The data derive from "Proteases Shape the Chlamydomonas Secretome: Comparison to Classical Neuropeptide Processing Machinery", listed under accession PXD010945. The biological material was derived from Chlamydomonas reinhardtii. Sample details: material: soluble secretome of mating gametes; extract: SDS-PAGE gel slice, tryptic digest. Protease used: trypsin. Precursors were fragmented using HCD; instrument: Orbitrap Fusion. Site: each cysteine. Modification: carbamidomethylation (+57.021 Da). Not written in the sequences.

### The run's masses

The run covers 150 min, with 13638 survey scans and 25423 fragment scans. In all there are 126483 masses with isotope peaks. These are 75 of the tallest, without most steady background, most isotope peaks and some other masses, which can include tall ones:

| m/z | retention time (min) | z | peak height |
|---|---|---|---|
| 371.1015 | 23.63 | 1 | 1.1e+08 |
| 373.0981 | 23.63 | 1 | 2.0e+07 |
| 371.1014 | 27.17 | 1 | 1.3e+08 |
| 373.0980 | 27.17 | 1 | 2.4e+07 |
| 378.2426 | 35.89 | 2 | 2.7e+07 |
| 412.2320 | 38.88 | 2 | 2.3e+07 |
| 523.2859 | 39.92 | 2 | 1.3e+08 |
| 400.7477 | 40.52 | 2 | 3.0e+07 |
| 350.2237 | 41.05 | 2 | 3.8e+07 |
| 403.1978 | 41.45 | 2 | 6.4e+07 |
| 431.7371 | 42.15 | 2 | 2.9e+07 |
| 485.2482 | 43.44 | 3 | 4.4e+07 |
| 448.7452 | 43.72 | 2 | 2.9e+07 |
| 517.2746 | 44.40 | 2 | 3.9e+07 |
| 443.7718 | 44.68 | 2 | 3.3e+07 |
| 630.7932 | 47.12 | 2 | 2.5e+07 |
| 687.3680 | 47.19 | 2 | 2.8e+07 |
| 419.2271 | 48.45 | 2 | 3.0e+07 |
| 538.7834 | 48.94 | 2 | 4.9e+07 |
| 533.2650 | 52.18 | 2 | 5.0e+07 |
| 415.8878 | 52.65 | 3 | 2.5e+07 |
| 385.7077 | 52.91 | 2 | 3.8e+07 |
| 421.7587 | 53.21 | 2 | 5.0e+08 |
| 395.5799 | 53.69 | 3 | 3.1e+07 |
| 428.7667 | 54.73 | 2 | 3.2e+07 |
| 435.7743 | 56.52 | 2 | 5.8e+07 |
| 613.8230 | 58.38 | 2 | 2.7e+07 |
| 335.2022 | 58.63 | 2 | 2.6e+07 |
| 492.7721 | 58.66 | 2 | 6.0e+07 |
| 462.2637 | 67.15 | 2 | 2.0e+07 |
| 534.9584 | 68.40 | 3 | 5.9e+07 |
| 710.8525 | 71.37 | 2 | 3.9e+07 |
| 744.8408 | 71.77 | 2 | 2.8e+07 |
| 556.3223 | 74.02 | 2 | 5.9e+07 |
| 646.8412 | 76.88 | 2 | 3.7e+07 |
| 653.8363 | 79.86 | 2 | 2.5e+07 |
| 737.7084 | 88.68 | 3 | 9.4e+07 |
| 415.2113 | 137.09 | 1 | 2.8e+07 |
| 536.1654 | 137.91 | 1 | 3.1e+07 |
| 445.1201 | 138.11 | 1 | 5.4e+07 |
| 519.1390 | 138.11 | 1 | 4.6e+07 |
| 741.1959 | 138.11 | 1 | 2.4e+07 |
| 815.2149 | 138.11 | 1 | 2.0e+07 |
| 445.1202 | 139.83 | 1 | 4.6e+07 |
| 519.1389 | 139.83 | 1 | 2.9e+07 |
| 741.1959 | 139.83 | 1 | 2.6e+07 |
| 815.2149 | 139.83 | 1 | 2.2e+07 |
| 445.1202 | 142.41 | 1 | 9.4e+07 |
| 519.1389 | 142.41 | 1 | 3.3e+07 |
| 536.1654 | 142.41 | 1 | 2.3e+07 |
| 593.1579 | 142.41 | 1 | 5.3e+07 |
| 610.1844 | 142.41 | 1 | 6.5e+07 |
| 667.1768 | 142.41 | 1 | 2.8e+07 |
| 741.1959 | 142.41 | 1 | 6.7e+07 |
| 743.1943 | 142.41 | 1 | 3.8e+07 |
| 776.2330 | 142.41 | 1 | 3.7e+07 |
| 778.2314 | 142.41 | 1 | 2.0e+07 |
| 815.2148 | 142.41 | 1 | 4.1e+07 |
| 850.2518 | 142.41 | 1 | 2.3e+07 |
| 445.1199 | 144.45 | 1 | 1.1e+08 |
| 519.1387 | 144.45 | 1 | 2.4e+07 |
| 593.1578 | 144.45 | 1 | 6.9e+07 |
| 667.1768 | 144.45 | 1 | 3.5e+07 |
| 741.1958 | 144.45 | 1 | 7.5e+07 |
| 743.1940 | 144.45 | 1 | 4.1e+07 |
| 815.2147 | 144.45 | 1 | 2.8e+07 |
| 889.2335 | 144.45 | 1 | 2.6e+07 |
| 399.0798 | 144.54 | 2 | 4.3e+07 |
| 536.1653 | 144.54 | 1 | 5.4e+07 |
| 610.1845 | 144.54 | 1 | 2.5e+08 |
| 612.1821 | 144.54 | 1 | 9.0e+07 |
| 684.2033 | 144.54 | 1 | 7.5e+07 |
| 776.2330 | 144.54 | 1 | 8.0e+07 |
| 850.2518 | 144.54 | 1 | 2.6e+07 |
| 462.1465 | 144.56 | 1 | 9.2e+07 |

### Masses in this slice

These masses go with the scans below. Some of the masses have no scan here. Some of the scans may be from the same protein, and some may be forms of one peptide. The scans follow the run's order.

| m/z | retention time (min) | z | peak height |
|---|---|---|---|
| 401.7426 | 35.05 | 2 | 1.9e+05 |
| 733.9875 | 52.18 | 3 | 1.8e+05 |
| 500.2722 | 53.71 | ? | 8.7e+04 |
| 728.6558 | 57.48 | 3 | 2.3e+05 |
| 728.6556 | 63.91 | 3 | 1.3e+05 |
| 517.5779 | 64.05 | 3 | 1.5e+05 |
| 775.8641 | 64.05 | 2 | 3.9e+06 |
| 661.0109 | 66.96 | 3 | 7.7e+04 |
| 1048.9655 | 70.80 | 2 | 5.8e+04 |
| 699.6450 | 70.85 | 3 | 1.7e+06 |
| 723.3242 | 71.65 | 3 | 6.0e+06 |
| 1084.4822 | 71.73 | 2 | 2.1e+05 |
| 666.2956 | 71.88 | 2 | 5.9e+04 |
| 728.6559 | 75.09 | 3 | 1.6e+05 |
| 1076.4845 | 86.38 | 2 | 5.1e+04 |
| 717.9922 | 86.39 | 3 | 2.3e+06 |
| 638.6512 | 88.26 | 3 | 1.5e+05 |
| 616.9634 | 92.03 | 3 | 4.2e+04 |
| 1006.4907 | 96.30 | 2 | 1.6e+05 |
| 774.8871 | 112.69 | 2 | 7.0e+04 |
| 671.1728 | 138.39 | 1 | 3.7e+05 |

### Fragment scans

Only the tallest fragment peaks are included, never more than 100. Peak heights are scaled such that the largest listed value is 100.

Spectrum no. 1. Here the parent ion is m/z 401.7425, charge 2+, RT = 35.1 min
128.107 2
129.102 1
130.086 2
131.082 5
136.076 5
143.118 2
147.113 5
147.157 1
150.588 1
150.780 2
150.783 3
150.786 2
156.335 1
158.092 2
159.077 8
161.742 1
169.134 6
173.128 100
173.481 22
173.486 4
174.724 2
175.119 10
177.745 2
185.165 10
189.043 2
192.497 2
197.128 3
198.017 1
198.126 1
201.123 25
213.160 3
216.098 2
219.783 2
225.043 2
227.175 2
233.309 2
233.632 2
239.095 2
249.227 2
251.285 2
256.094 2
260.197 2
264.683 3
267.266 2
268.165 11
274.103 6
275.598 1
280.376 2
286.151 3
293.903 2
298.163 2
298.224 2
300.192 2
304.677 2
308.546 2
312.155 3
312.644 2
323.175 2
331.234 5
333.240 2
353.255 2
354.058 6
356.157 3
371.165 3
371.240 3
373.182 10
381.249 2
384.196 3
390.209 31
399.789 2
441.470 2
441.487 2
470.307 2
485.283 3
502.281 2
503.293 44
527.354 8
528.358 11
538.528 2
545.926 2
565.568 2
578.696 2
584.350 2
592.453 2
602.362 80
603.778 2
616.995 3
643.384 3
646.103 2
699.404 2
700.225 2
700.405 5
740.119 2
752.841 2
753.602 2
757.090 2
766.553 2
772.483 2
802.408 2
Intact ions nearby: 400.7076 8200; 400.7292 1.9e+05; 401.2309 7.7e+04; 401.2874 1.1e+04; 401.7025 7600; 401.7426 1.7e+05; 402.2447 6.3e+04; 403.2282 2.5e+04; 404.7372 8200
Rank 1: SIVISQR
Reliability: more likely than not, 75%
Next best: nothing close
Protein: Carbonic anhydrase (E9NQ93), if the peptide is right
Assigned peaks: 158.09 is y1-NH3; 173.13 is a2; 175.12 is y1; 185.17 is int. IV-CO; 201.12 is b2; 213.16 is int. IV; 216.10 is int. SQ; 286.15 is y2-NH3; 300.19 is b3; 373.18 is y3-NH3; 390.21 is y3; 485.28 is y4-H2O; 503.29 is y4; 584.35 is y5-H2O; 602.36 is y5
Likely co-fragmented peptide: TGDPVAIK (2+, m/z 400.73): 147.11 is y1; 159.08 is b2; 260.20 is y2; 274.10 is b3; 331.23 is y3; 527.35 is y5; 699.40 is y7

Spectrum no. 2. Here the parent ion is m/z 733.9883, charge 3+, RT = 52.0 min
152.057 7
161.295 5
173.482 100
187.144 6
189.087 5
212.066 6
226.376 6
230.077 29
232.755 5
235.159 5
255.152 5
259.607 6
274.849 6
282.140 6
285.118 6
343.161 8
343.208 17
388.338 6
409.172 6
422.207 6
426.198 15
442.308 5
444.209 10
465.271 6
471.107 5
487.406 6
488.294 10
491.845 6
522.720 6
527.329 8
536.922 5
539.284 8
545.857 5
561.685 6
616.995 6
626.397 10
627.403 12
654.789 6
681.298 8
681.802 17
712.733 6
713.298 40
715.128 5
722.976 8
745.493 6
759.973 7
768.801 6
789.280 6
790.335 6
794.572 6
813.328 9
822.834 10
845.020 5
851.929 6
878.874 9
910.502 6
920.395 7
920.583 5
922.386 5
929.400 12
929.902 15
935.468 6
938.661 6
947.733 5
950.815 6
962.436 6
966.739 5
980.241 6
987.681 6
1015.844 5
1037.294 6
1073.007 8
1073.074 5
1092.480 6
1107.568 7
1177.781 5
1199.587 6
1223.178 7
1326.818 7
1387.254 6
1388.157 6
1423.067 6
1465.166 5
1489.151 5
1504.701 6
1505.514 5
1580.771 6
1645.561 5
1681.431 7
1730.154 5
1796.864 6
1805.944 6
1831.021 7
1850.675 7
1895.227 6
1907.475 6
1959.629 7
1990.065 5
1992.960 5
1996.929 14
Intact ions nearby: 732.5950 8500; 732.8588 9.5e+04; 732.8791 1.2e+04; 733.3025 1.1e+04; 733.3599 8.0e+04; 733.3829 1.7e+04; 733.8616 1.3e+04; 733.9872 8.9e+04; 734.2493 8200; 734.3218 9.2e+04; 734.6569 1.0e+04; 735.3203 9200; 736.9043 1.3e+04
Rank 1: DNLTLW(+31.99)TSEM(+15.99)QDDDKNRA
Reliability: about even, 40%
Next best: nothing close
Protein: 14-3-3-like protein (erb14, Q7X7A7), if the peptide is right
Assigned peaks: 212.07 is b2-H2O; 230.08 is b2; 343.16 is b3; 426.20 is b4-H2O; 444.21 is b4; 488.29 is y4; 539.28 is b5-H2O; 681.30 is y12-CH4SO 2+; 713.30 is y12 2+; 813.33 is y13-H2O 2+; 878.87 is y14 2+; 920.40 is y15-H2O 2+; 929.40 is y15 2+; 929.90 is y15 2+ iso1; 1092.48 is b9

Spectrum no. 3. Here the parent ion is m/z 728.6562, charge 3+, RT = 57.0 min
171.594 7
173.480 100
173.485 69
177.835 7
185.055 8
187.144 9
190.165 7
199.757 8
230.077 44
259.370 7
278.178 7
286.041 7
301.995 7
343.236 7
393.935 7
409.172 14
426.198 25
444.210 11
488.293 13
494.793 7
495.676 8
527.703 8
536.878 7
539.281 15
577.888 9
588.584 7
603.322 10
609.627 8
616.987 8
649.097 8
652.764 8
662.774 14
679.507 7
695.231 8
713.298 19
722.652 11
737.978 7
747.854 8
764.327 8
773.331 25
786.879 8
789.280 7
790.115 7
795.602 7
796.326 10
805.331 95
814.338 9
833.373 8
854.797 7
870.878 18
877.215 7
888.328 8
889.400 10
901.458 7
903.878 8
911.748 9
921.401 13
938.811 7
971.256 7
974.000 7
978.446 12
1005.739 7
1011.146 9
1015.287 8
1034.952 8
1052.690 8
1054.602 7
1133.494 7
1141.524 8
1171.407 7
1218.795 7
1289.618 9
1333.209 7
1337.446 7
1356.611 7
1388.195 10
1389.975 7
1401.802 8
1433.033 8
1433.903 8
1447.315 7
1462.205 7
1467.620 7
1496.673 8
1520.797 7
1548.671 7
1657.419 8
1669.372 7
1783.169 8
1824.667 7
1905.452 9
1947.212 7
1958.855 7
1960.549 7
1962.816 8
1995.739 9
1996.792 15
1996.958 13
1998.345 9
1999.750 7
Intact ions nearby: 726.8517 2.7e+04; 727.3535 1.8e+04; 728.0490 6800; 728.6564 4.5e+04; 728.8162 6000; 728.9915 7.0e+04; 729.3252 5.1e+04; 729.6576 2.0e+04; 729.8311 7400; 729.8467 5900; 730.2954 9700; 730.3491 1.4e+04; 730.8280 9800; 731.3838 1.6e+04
Rank 1: DNLTLW(+15.99)TSEM(+15.99)QDDDKNRA
Reliability: highly likely, 90%
Next best: nothing close
Protein: 14-3-3-like protein (erb14, Q7X7A7)
Assigned peaks: 230.08 is b2; 426.20 is b4-H2O; 444.21 is b4; 488.29 is y4; 539.28 is b5-H2O; 603.32 is y5; 662.77 is y11 2+; 713.30 is y12 2+; 722.65 is prec-H2O 3+; 805.33 is y13-H2O 2+; 814.34 is y13 2+; 833.37 is y7; 870.88 is y14 2+; 889.40 is y15-CH4SO 2+; 903.88 is b15-H2O 2+; 921.40 is y15 2+

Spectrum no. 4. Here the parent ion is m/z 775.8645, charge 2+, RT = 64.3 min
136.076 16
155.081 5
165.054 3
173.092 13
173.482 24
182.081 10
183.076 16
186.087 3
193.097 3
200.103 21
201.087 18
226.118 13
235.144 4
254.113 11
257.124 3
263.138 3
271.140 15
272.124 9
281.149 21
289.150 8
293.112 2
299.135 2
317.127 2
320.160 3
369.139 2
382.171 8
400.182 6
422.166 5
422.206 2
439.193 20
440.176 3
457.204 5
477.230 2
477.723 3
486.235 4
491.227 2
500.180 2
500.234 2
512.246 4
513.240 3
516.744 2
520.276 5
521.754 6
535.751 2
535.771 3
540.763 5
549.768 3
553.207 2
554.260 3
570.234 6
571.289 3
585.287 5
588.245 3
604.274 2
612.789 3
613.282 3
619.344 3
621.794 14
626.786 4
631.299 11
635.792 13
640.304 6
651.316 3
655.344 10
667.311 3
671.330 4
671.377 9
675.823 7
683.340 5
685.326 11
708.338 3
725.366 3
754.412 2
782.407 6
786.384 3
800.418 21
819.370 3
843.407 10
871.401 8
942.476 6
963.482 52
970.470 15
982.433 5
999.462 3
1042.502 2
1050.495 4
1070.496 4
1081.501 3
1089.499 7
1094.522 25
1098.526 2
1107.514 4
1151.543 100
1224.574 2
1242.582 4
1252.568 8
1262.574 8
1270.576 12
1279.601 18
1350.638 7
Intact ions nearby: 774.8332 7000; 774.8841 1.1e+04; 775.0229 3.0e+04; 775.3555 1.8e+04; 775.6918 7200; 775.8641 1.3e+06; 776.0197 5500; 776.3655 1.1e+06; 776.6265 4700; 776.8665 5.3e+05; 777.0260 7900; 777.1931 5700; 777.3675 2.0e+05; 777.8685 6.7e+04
Rank 1: EAAERQM(+15.99)AGMRER
Reliability: highly likely, 85%
Next best: nothing close
Protein: Uncharacterized protein (CHLRE_02g145850v5, A8J0X0)
Assigned peaks: 173.09 is a2; 183.08 is b2-H2O; 201.09 is b2; 254.11 is b3-H2O; 272.12 is b3; 631.30 is y5-NH3; 640.30 is y10 2+; 667.31 is b6-H2O; 675.82 is y11 2+; 685.33 is b6; 1262.57 is y10-NH3; 1279.60 is y10; 1350.64 is y11

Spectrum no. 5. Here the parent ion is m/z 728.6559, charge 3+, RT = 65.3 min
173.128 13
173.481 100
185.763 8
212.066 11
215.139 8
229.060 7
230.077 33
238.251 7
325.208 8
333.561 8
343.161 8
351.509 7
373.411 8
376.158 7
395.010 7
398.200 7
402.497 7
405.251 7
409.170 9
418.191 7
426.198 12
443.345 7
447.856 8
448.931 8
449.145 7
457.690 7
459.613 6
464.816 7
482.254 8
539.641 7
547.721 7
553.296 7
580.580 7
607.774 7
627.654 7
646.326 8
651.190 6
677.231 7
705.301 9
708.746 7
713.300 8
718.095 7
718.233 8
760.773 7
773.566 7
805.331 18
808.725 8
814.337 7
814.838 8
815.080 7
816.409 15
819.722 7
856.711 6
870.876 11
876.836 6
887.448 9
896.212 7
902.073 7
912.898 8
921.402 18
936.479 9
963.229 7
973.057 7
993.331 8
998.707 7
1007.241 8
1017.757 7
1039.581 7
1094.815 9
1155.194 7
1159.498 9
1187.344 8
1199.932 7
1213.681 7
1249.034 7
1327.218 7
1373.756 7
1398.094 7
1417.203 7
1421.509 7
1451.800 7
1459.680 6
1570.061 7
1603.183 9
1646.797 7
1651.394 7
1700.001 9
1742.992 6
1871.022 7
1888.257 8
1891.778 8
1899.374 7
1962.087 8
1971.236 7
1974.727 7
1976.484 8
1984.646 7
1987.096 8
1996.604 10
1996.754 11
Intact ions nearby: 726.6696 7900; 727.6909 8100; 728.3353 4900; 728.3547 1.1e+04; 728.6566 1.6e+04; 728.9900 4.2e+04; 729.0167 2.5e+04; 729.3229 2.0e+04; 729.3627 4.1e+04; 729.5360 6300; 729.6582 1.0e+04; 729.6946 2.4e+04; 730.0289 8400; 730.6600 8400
Rank 1: DNLTLW(+31.99)TSEMQDDDKNRA
Reliability: less likely, 35%
Next best: nothing close
Protein: 14-3-3-like protein (erb14, Q7X7A7), if the peptide is right
Assigned peaks: 212.07 is b2-H2O; 230.08 is b2; 343.16 is b3; 426.20 is b4-H2O; 705.30 is y12 2+; 805.33 is y13-H2O 2+; 814.34 is y13 2+; 814.84 is y13 2+ iso1; 870.88 is y14 2+; 921.40 is y15 2+

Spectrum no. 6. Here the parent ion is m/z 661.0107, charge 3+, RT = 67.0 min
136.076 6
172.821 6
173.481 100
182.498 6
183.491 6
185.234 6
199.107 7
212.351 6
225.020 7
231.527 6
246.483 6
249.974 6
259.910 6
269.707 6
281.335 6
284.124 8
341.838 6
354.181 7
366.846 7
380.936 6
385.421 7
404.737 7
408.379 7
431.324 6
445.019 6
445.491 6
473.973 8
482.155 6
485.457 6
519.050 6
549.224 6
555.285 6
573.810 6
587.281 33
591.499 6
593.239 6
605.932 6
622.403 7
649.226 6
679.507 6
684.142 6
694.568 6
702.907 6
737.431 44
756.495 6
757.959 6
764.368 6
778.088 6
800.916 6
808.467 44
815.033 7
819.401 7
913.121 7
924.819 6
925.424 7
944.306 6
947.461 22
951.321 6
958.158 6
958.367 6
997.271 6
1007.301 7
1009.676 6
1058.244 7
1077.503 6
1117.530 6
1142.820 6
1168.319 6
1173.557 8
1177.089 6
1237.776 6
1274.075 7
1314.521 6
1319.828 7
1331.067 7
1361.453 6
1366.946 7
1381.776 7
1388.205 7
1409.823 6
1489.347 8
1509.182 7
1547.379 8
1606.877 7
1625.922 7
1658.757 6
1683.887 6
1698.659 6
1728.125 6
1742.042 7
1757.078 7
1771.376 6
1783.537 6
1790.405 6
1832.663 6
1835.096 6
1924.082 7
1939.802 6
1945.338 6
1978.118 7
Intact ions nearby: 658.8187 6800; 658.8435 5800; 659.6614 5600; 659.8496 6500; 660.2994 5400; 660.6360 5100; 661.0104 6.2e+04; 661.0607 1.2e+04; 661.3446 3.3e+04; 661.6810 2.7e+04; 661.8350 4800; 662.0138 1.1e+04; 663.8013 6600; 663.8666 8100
Rank 1: RPLLAADAPEGADMQQVAK
Reliability: highly likely, 90%
Next best: nothing close
Protein: shikimate kinase (CHLRE_10g436350v5, A0A2K3DA77)
Assigned peaks: 284.12 is int. DAP; 404.74 is b8 2+; 587.28 is y11 2+; 622.40 is b6; 737.43 is b7; 808.47 is b8; 819.40 is y7; 947.46 is y9; 1173.56 is y11

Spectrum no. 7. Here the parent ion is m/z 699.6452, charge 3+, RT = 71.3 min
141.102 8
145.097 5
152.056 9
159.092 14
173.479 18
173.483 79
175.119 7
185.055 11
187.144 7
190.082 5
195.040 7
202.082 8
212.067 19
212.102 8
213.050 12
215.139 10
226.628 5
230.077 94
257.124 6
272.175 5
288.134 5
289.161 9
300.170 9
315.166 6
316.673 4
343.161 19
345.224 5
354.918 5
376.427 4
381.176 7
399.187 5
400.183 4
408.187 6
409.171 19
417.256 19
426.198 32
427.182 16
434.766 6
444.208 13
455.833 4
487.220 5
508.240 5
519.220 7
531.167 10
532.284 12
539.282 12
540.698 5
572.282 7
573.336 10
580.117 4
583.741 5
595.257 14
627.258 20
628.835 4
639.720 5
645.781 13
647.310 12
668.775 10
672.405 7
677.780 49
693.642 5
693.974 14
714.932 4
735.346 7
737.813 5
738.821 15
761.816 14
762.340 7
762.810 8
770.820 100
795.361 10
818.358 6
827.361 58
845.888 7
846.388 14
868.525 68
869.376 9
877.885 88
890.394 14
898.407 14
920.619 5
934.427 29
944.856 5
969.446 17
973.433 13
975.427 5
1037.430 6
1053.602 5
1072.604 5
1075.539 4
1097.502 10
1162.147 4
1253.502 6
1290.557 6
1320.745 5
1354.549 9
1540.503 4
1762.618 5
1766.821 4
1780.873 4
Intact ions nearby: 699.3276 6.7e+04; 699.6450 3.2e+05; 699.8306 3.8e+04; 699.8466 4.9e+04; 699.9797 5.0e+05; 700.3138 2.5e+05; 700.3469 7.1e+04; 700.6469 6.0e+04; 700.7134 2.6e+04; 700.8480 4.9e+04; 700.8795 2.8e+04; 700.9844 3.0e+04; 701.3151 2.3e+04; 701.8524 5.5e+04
Compared with scan 3, this peptide measures about 87.03 Da lighter. Shared peaks include scan 3's b2 and b4. Shifted by that mass, divided by the ion's charge: scan 3's y13 2+ to 770.82 (y12 2+ here), y14 2+ to 827.36 (y13 2+ here), y15 2+ to 877.89 (y14 2+ here).
Rank 1: DNLTLWTSEM(+15.99)QDDDKNR
Reliability: almost certain, 99%
Next best: nothing close
Protein: 14-3-3-like protein (erb14, Q7X7A7)
Assigned peaks: 159.09 is W immonium; 175.12 is y1; 187.14 is int. LT-CO; 202.08 is a2; 212.07 is b2-H2O; 213.05 is b2-NH3; 215.14 is int. LT; 230.08 is b2; 272.18 is int. LW-CO; 288.13 is int. WT; 289.16 is y2; 300.17 is int. LW; 315.17 is a3; 343.16 is b3; 417.26 is y3; 426.20 is b4-H2O; 427.18 is b4-NH3; 444.21 is b4; 487.22 is y8-CH4SO 2+; 519.22 is y8 2+; 532.28 is y4; 539.28 is b5-H2O; 583.74 is y9 2+; 595.26 is y10-CH4SO 2+; 627.26 is y10 2+; 645.78 is y11-CH4SO 2+; 647.31 is y5; 668.78 is y11-H2O 2+; 677.78 is y11 2+; 693.64 is prec-H2O 3+; 693.97 is prec-NH3 3+; 738.82 is y12-CH4SO 2+; 761.82 is y12-H2O 2+; 762.34 is y6; 770.82 is y12 2+; 795.36 is y13-CH4SO 2+; 818.36 is y13-H2O 2+; 827.36 is y13 2+; 845.89 is y14-CH4SO 2+; 869.38 is y14-NH3 2+; 877.89 is y14 2+; 890.39 is y7; 934.43 is y15 2+; 973.43 is y8-CH4SO; 1037.43 is y8; 1253.50 is y10; 1290.56 is y11-CH4SO; 1354.55 is y11

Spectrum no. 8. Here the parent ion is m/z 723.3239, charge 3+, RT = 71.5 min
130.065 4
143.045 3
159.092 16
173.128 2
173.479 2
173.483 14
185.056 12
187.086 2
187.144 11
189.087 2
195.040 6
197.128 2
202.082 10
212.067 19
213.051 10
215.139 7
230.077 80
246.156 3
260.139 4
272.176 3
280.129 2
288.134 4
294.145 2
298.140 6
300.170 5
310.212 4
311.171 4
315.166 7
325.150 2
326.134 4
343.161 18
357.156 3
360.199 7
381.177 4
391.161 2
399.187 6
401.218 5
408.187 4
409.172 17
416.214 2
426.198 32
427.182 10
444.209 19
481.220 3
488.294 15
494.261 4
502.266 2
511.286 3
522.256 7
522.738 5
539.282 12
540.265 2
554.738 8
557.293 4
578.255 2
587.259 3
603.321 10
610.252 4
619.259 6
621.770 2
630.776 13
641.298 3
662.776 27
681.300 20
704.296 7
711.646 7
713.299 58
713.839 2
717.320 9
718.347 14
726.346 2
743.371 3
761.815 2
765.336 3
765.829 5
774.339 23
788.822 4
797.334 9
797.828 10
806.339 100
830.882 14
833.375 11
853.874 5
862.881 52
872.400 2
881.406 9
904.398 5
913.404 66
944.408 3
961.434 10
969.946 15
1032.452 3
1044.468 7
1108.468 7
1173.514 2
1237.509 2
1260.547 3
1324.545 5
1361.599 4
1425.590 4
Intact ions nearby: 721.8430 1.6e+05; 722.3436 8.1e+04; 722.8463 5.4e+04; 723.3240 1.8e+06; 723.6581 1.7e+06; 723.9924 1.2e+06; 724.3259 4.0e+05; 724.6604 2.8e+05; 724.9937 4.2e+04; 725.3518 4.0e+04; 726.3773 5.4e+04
Compared with scan 3, the neutral mass is about 16.00 Da lighter. Shared peaks include that scan's b2, b4, y4, y5, y7, y11 2+ and y12 2+. Shifted by that mass, divided by the ion's charge: that scan's y13 2+ to 806.34, y14 2+ to 862.88, y15 2+ to 913.40.
Rank 1: DNLTLWTSEM(+15.99)QDDDKNRA
Reliability: almost certain, 99%
Next best: nothing close
Protein: 14-3-3-like protein (erb14, Q7X7A7)
Assigned peaks: 159.09 is W immonium; 187.14 is int. LT-CO; 189.09 is int. TS; 197.13 is int. LT-H2O; 202.08 is a2; 212.07 is b2-H2O; 213.05 is b2-NH3; 215.14 is int. LT; 230.08 is b2; 246.16 is y2; 260.14 is int. WT-CO; 272.18 is int. LW-CO; 288.13 is int. WT; 300.17 is int. LW; 315.17 is a3; 325.15 is b3-H2O; 326.13 is b3-NH3; 343.16 is b3; 360.20 is y3; 401.22 is int. TLW; 408.19 is y7-H2O 2+; 416.21 is a4; 426.20 is b4-H2O; 427.18 is b4-NH3; 444.21 is b4; 481.22 is y8 2+; 488.29 is y4; 502.27 is int. TLWT; 522.74 is y9-CH4SO 2+; 539.28 is b5-H2O; 540.27 is b5-NH3; 554.74 is y9 2+; 557.29 is b5; 587.26 is y10-CH4SO 2+; 603.32 is y5; 610.25 is y10-H2O 2+; 619.26 is y10 2+; 630.78 is y11-CH4SO 2+; 662.78 is y11 2+; 681.30 is y12-CH4SO 2+; 704.30 is y12-H2O 2+; 713.30 is y12 2+; 717.32 is prec-H2O 3+; 718.35 is y6; 726.35 is b6-NH3; 743.37 is b6; 774.34 is y13-CH4SO 2+; 797.33 is y13-H2O 2+; 797.83 is y13-NH3 2+; 806.34 is y13 2+; 830.88 is y14-CH4SO 2+; 833.38 is y7; 853.87 is y14-H2O 2+; 862.88 is y14 2+; 881.41 is y15-CH4SO 2+; 904.40 is y15-H2O 2+; 913.40 is y15 2+; 944.41 is y8-NH3; 961.43 is y8; 969.95 is y16 2+; 1044.47 is y9-CH4SO; 1108.47 is y9; 1173.51 is y10-CH4SO; 1237.51 is y10; 1260.55 is y11-CH4SO; 1324.55 is y11; 1361.60 is y12-CH4SO; 1425.59 is y12

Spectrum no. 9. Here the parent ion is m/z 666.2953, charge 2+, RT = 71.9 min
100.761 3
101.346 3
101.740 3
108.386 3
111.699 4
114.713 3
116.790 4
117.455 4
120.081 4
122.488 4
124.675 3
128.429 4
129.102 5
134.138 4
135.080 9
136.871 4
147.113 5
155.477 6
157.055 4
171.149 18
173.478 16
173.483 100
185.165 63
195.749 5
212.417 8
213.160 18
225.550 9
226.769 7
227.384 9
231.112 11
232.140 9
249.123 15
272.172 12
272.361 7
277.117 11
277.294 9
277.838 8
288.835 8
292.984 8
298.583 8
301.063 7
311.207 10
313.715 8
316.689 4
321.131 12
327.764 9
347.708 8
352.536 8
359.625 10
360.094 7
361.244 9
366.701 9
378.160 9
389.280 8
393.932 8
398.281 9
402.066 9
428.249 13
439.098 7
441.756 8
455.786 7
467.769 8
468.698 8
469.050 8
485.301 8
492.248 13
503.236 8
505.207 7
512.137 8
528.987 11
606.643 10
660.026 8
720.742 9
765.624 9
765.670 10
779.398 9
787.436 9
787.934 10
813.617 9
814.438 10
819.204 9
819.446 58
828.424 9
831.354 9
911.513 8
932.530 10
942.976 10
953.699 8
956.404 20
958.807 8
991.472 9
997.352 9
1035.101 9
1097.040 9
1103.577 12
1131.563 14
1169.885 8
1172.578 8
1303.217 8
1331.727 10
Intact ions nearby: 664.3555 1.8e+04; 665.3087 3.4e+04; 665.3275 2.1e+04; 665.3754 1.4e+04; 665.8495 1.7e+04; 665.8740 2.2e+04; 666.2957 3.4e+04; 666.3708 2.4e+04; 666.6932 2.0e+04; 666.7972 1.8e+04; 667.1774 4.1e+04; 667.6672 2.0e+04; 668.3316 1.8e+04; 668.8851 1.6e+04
Rank 1: EFVSDFDPTM(+15.99)K
Reliability: highly likely, 90%
Next best: nothing close
Protein: Ubiquitin carboxyl-terminal hydrolase (Q6PLP9)
Assigned peaks: 120.08 is F immonium; 129.10 is y1-H2O; 147.11 is y1; 249.12 is a2; 277.12 is b2; 428.25 is y4-CH4SO; 492.25 is y4; 956.40 is y8; 991.47 is y9-CH4SO

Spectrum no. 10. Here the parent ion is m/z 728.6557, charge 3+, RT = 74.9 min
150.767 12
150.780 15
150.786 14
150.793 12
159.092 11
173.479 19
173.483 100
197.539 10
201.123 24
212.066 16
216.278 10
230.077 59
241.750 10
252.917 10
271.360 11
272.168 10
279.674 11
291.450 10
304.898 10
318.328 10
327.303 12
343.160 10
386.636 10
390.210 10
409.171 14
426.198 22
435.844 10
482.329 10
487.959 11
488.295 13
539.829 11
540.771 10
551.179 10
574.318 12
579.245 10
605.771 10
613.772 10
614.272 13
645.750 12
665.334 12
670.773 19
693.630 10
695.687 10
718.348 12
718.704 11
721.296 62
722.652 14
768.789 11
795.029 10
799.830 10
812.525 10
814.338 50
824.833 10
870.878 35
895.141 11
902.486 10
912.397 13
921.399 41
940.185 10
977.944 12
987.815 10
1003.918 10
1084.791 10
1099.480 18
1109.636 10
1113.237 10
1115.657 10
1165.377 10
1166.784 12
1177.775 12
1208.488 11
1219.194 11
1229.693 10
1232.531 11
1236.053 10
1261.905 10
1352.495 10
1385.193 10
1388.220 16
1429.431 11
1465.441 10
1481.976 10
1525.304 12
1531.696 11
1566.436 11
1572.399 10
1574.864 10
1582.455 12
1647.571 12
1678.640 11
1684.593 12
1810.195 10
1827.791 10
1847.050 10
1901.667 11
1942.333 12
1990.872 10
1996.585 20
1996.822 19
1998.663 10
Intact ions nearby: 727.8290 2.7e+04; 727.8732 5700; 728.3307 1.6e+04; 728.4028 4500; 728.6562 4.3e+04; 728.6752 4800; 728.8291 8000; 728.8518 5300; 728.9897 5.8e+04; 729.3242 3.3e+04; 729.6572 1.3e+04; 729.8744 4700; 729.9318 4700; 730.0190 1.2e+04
Rank 1: DNLTLWTSEM(+31.99)QDDDKNRA
Reliability: about even, 40%
Next best: nothing close
Protein: 14-3-3-like protein (erb14, Q7X7A7), if the peptide is right
Assigned peaks: 159.09 is W immonium; 212.07 is b2-H2O; 230.08 is b2; 343.16 is b3; 426.20 is b4-H2O; 488.30 is y4; 670.77 is y11 2+; 718.35 is y6; 721.30 is y12 2+; 722.65 is prec-H2O 3+; 814.34 is y13 2+; 870.88 is y14 2+; 912.40 is y15-H2O 2+; 921.40 is y15 2+; 977.94 is y16 2+; 1678.64 is b14-H2O

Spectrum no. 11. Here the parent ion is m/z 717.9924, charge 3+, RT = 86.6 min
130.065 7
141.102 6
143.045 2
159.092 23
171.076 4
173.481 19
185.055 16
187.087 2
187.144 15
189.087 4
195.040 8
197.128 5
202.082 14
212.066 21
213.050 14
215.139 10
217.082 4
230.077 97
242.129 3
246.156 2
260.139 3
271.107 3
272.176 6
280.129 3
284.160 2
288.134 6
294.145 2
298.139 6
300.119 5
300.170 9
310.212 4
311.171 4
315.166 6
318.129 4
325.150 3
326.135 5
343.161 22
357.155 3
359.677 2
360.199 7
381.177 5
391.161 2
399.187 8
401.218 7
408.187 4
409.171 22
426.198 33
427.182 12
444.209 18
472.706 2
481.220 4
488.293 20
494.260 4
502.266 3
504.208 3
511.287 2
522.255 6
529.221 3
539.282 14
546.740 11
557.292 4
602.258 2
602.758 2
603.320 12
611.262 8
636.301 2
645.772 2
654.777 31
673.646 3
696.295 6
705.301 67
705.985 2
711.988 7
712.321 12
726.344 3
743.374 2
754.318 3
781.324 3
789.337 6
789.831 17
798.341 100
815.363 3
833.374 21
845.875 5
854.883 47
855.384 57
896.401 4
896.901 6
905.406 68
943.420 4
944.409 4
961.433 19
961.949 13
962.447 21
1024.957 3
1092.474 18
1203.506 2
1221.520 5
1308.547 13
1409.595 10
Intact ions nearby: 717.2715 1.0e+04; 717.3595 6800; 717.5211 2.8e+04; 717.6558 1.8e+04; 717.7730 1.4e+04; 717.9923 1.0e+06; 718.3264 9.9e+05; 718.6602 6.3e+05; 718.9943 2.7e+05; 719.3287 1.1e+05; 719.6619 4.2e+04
Relative to scan 8, the neutral mass is about 15.99 Da lighter. Recurring here: that scan's b6, y2, y3, y4, y5, y7, y8 and y8 2+. Shifted by that mass, divided by the ion's charge: scan 8's y9 to 1092.47, y9 2+ to 546.74, y10 to 1221.52, y10 2+ to 611.26, y11 to 1308.55.
Rank 1: DNLTLWTSEMQDDDKNRA
Reliability: almost certain, 99%
Next best: nothing close
Protein: 14-3-3-like protein (erb14, Q7X7A7)
Assigned peaks: 159.09 is W immonium; 171.08 is int. TS-H2O; 187.14 is int. LT-CO; 189.09 is int. TS; 197.13 is int. LT-H2O; 202.08 is a2; 212.07 is b2-H2O; 213.05 is b2-NH3; 215.14 is int. LT; 217.08 is int. SE; 230.08 is b2; 246.16 is y2; 260.14 is int. WT-CO; 272.18 is int. LW-CO; 288.13 is int. WT; 300.12 is int. TSE-H2O; 300.17 is int. LW; 315.17 is a3; 318.13 is int. TSE; 325.15 is b3-H2O; 326.14 is b3-NH3; 343.16 is b3; 359.68 is y6 2+; 360.20 is y3; 401.22 is int. TLW; 408.19 is y7-H2O 2+; 426.20 is b4-H2O; 427.18 is b4-NH3; 444.21 is b4; 472.71 is y8-NH3 2+; 481.22 is y8 2+; 488.29 is y4; 502.27 is int. TLWT; 504.21 is int. WTSE; 539.28 is b5-H2O; 546.74 is y9 2+; 557.29 is b5; 602.26 is y10-H2O 2+; 602.76 is y10-H2O 2+ iso1; 603.32 is y5; 611.26 is y10 2+; 645.77 is y11-H2O 2+; 654.78 is y11 2+; 696.30 is y12-H2O 2+; 705.30 is y12 2+; 711.99 is prec-H2O 3+; 712.32 is prec-NH3 3+; 726.34 is b6-NH3; 743.37 is b6; 789.34 is y13-H2O 2+; 789.83 is y13-NH3 2+; 798.34 is y13 2+; 815.36 is y7-H2O; 833.37 is y7; 845.88 is y14-H2O 2+; 854.88 is y14 2+; 855.38 is y14 2+ iso1; 896.40 is y15-H2O 2+; 896.90 is y15-H2O 2+ iso1; 905.41 is y15 2+; 943.42 is y8-H2O; 944.41 is y8-NH3; 961.43 is y8; 961.95 is y16 2+; 962.45 is y16 2+ iso1; 1092.47 is y9; 1203.51 is y10-H2O; 1221.52 is y10; 1308.55 is y11; 1409.60 is y12

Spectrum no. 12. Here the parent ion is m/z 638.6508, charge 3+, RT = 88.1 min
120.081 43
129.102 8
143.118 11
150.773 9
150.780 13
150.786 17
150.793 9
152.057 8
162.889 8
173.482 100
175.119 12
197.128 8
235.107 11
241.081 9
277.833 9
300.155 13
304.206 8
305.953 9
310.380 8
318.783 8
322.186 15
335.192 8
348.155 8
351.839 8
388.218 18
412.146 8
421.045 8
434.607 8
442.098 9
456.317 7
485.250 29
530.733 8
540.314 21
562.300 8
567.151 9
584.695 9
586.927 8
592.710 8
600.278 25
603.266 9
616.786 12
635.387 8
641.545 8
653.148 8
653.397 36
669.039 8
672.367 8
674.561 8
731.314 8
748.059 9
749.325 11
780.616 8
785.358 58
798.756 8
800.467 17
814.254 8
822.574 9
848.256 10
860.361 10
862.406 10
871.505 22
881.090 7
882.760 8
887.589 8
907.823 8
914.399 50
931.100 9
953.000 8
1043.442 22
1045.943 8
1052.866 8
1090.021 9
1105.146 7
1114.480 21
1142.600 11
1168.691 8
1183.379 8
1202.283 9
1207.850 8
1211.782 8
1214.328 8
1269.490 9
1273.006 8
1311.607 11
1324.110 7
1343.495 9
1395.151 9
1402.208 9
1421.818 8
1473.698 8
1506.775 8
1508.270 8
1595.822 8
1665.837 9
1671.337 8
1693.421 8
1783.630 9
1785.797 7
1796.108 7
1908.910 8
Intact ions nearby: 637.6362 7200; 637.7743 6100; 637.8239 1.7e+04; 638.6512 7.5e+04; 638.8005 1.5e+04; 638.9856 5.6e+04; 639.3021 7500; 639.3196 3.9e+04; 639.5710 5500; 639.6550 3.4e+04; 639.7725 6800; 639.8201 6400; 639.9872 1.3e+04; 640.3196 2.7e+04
Rank 1: KPVSQIFAEEGQDYFR
Reliability: almost certain, 99%
Next best: nothing close
Protein: shikimate kinase (CHLRE_10g436350v5, A0A2K3DA77)
Assigned peaks: 120.08 is F immonium; 175.12 is y1; 322.19 is y2; 348.16 is int. FAE; 485.25 is y3; 540.31 is b5; 600.28 is y4; 635.39 is b6-H2O; 653.40 is b6; 672.37 is int. PVSQIF; 785.36 is y6; 800.47 is b7; 871.51 is b8; 914.40 is y7; 1043.44 is y8; 1114.48 is y9

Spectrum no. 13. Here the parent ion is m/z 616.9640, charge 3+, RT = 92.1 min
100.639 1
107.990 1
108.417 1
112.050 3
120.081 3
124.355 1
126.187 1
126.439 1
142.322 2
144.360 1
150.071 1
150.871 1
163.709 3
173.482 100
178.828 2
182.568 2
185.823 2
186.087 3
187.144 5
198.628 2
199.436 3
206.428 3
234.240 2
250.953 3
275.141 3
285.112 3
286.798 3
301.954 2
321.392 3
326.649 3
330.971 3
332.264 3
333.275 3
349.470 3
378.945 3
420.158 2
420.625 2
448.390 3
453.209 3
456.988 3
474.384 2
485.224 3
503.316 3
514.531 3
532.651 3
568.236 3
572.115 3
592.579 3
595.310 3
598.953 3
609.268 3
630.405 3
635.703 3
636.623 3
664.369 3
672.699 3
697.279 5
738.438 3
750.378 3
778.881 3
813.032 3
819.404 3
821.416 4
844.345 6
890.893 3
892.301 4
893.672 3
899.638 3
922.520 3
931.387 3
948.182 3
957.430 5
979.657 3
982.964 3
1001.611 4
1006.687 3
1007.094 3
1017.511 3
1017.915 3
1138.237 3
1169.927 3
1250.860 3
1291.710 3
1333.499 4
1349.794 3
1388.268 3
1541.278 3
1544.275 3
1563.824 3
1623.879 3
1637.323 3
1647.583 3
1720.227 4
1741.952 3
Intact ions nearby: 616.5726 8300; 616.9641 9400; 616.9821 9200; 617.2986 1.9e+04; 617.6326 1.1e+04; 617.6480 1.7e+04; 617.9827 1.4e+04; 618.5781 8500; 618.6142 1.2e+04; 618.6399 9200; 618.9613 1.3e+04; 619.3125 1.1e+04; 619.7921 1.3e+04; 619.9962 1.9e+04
Rank 1: (+42.01)-SSVHDEFLAANAEFAAK
Reliability: highly likely, 90%
Next best: nothing close
Protein: Carbonic anhydrase (E9NQ93)
Assigned peaks: 120.08 is F immonium; 453.21 is b4; 568.24 is b5; 697.28 is b6; 750.38 is y7; 821.42 is y8; 844.35 is b7; 957.43 is b8

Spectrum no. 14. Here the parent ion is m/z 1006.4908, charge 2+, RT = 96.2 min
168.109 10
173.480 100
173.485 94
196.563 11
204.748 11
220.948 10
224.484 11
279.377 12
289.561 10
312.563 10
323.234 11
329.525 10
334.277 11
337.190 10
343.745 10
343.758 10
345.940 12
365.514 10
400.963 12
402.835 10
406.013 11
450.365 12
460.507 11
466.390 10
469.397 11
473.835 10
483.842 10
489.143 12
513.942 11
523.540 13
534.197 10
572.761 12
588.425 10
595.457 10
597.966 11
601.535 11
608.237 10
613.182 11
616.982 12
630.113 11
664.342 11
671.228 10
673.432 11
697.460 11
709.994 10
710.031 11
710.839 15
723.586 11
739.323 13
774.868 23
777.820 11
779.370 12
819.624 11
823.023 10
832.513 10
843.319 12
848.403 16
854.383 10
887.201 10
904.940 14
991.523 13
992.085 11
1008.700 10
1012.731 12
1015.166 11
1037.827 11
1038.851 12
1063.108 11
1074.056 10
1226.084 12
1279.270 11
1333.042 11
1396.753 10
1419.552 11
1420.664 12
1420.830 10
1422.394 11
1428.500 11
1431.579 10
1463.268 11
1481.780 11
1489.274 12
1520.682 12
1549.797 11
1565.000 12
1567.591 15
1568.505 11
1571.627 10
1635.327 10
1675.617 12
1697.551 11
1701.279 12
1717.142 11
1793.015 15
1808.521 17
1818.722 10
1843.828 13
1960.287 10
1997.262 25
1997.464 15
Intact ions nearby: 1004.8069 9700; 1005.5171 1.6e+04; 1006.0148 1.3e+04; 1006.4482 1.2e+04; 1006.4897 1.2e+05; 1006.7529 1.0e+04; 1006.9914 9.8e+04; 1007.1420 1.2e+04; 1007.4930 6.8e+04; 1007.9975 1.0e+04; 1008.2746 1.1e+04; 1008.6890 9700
Rank 1: none found

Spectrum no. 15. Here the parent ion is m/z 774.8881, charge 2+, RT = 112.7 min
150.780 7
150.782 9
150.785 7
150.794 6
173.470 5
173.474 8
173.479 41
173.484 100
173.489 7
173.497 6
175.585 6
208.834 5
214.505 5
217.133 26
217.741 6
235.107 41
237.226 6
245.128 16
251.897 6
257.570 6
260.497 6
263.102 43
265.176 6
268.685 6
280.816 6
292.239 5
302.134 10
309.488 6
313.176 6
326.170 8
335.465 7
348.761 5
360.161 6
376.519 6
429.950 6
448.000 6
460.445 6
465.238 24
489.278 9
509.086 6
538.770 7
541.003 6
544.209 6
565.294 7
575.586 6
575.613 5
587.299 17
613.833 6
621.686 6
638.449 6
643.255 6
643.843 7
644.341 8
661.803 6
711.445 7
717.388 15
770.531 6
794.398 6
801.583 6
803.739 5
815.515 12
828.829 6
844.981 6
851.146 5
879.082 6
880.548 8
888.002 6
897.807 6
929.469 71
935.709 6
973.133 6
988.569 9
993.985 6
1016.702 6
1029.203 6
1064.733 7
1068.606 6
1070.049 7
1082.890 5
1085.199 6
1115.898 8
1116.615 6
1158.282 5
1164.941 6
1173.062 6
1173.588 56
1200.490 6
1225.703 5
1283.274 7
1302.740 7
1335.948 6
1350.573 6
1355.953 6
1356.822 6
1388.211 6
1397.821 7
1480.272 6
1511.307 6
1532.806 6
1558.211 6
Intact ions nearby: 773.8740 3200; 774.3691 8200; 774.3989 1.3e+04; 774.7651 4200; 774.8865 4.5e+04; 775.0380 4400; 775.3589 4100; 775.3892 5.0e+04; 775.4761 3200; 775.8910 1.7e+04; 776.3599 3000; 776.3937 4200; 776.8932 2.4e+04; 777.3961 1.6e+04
Rank 1: DFLPFPDLDQSVR
Reliability: almost certain, 99%
Next best: nothing close
Protein: Carbonic anhydrase (E9NQ93)
Assigned peaks: 235.11 is a2; 263.10 is b2; 326.17 is int. PDL; 465.24 is y8 2+; 489.28 is y4; 538.77 is y9 2+; 587.30 is y10 2+; 643.84 is y11 2+; 644.34 is y11 2+ iso1; 717.39 is y6; 929.47 is y8; 1173.59 is y10

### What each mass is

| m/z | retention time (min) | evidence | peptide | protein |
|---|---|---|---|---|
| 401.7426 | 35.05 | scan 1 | SIVISQR (uncertain) | Carbonic anhydrase (E9NQ93), if the peptide is right |
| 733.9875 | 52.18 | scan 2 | DNLTLW(+31.99)TSEM(+15.99)QDDDKNRA (only a guess) | erb14, if the peptide is right |
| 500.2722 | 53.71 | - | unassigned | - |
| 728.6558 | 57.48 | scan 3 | DNLTLW(+15.99)TSEM(+15.99)QDDDKNRA | erb14 |
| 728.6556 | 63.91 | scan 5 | DNLTLW(+31.99)TSEMQDDDKNRA (only a guess) | erb14, if the peptide is right |
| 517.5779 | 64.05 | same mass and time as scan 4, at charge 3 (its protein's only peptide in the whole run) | EAAERQM(+15.99)AGMRER | Uncharacterized protein (A8J0X0) (rests on one peptide) |
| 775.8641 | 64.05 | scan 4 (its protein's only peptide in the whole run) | EAAERQM(+15.99)AGMRER | Uncharacterized protein (A8J0X0) (rests on one peptide) |
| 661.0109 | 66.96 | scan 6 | RPLLAADAPEGADMQQVAK | shikimate kinase (A0A2K3DA77) |
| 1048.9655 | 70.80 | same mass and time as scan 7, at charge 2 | DNLTLWTSEM(+15.99)QDDDKNR | erb14 |
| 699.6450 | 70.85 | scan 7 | DNLTLWTSEM(+15.99)QDDDKNR | erb14 |
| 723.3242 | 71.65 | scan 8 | DNLTLWTSEM(+15.99)QDDDKNRA | erb14 |
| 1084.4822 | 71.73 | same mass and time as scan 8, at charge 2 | DNLTLWTSEM(+15.99)QDDDKNRA | erb14 |
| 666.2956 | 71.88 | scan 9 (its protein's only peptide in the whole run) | EFVSDFDPTM(+15.99)K | Ubiquitin carboxyl-terminal hydrolase (Q6PLP9) (rests on one peptide) |
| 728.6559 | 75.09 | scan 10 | DNLTLWTSEM(+31.99)QDDDKNRA (only a guess) | erb14, if the peptide is right |
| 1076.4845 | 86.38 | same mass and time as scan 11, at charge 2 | DNLTLWTSEMQDDDKNRA | erb14 |
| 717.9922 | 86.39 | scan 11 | DNLTLWTSEMQDDDKNRA | erb14 |
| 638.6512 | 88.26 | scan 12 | KPVSQIFAEEGQDYFR | shikimate kinase (A0A2K3DA77) |
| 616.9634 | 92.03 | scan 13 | (+42.01)-SSVHDEFLAANAEFAAK | Carbonic anhydrase (E9NQ93) |
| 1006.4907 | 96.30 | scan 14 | unassigned | - |
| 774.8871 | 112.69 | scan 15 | DFLPFPDLDQSVR | Carbonic anhydrase (E9NQ93) |
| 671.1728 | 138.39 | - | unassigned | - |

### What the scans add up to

- Scans 3, 7, 8 and 11: 2 peptides of 14-3-3-like protein (erb14, Q7X7A7). These scans cover residues 230-247 of its 247 residues. Scans 2, 5 and 10 may belong here too.
- Scans 6 and 12: 2 peptides of shikimate kinase (CHLRE_10g436350v5, A0A2K3DA77). These scans cover residues 145-160 and 221-239 of its 332 residues.
- Scans 13 and 15: 2 peptides of Carbonic anhydrase (E9NQ93). These scans cover residues 2-18 and 120-132 of its 166 residues. Scan 1 may belong here too.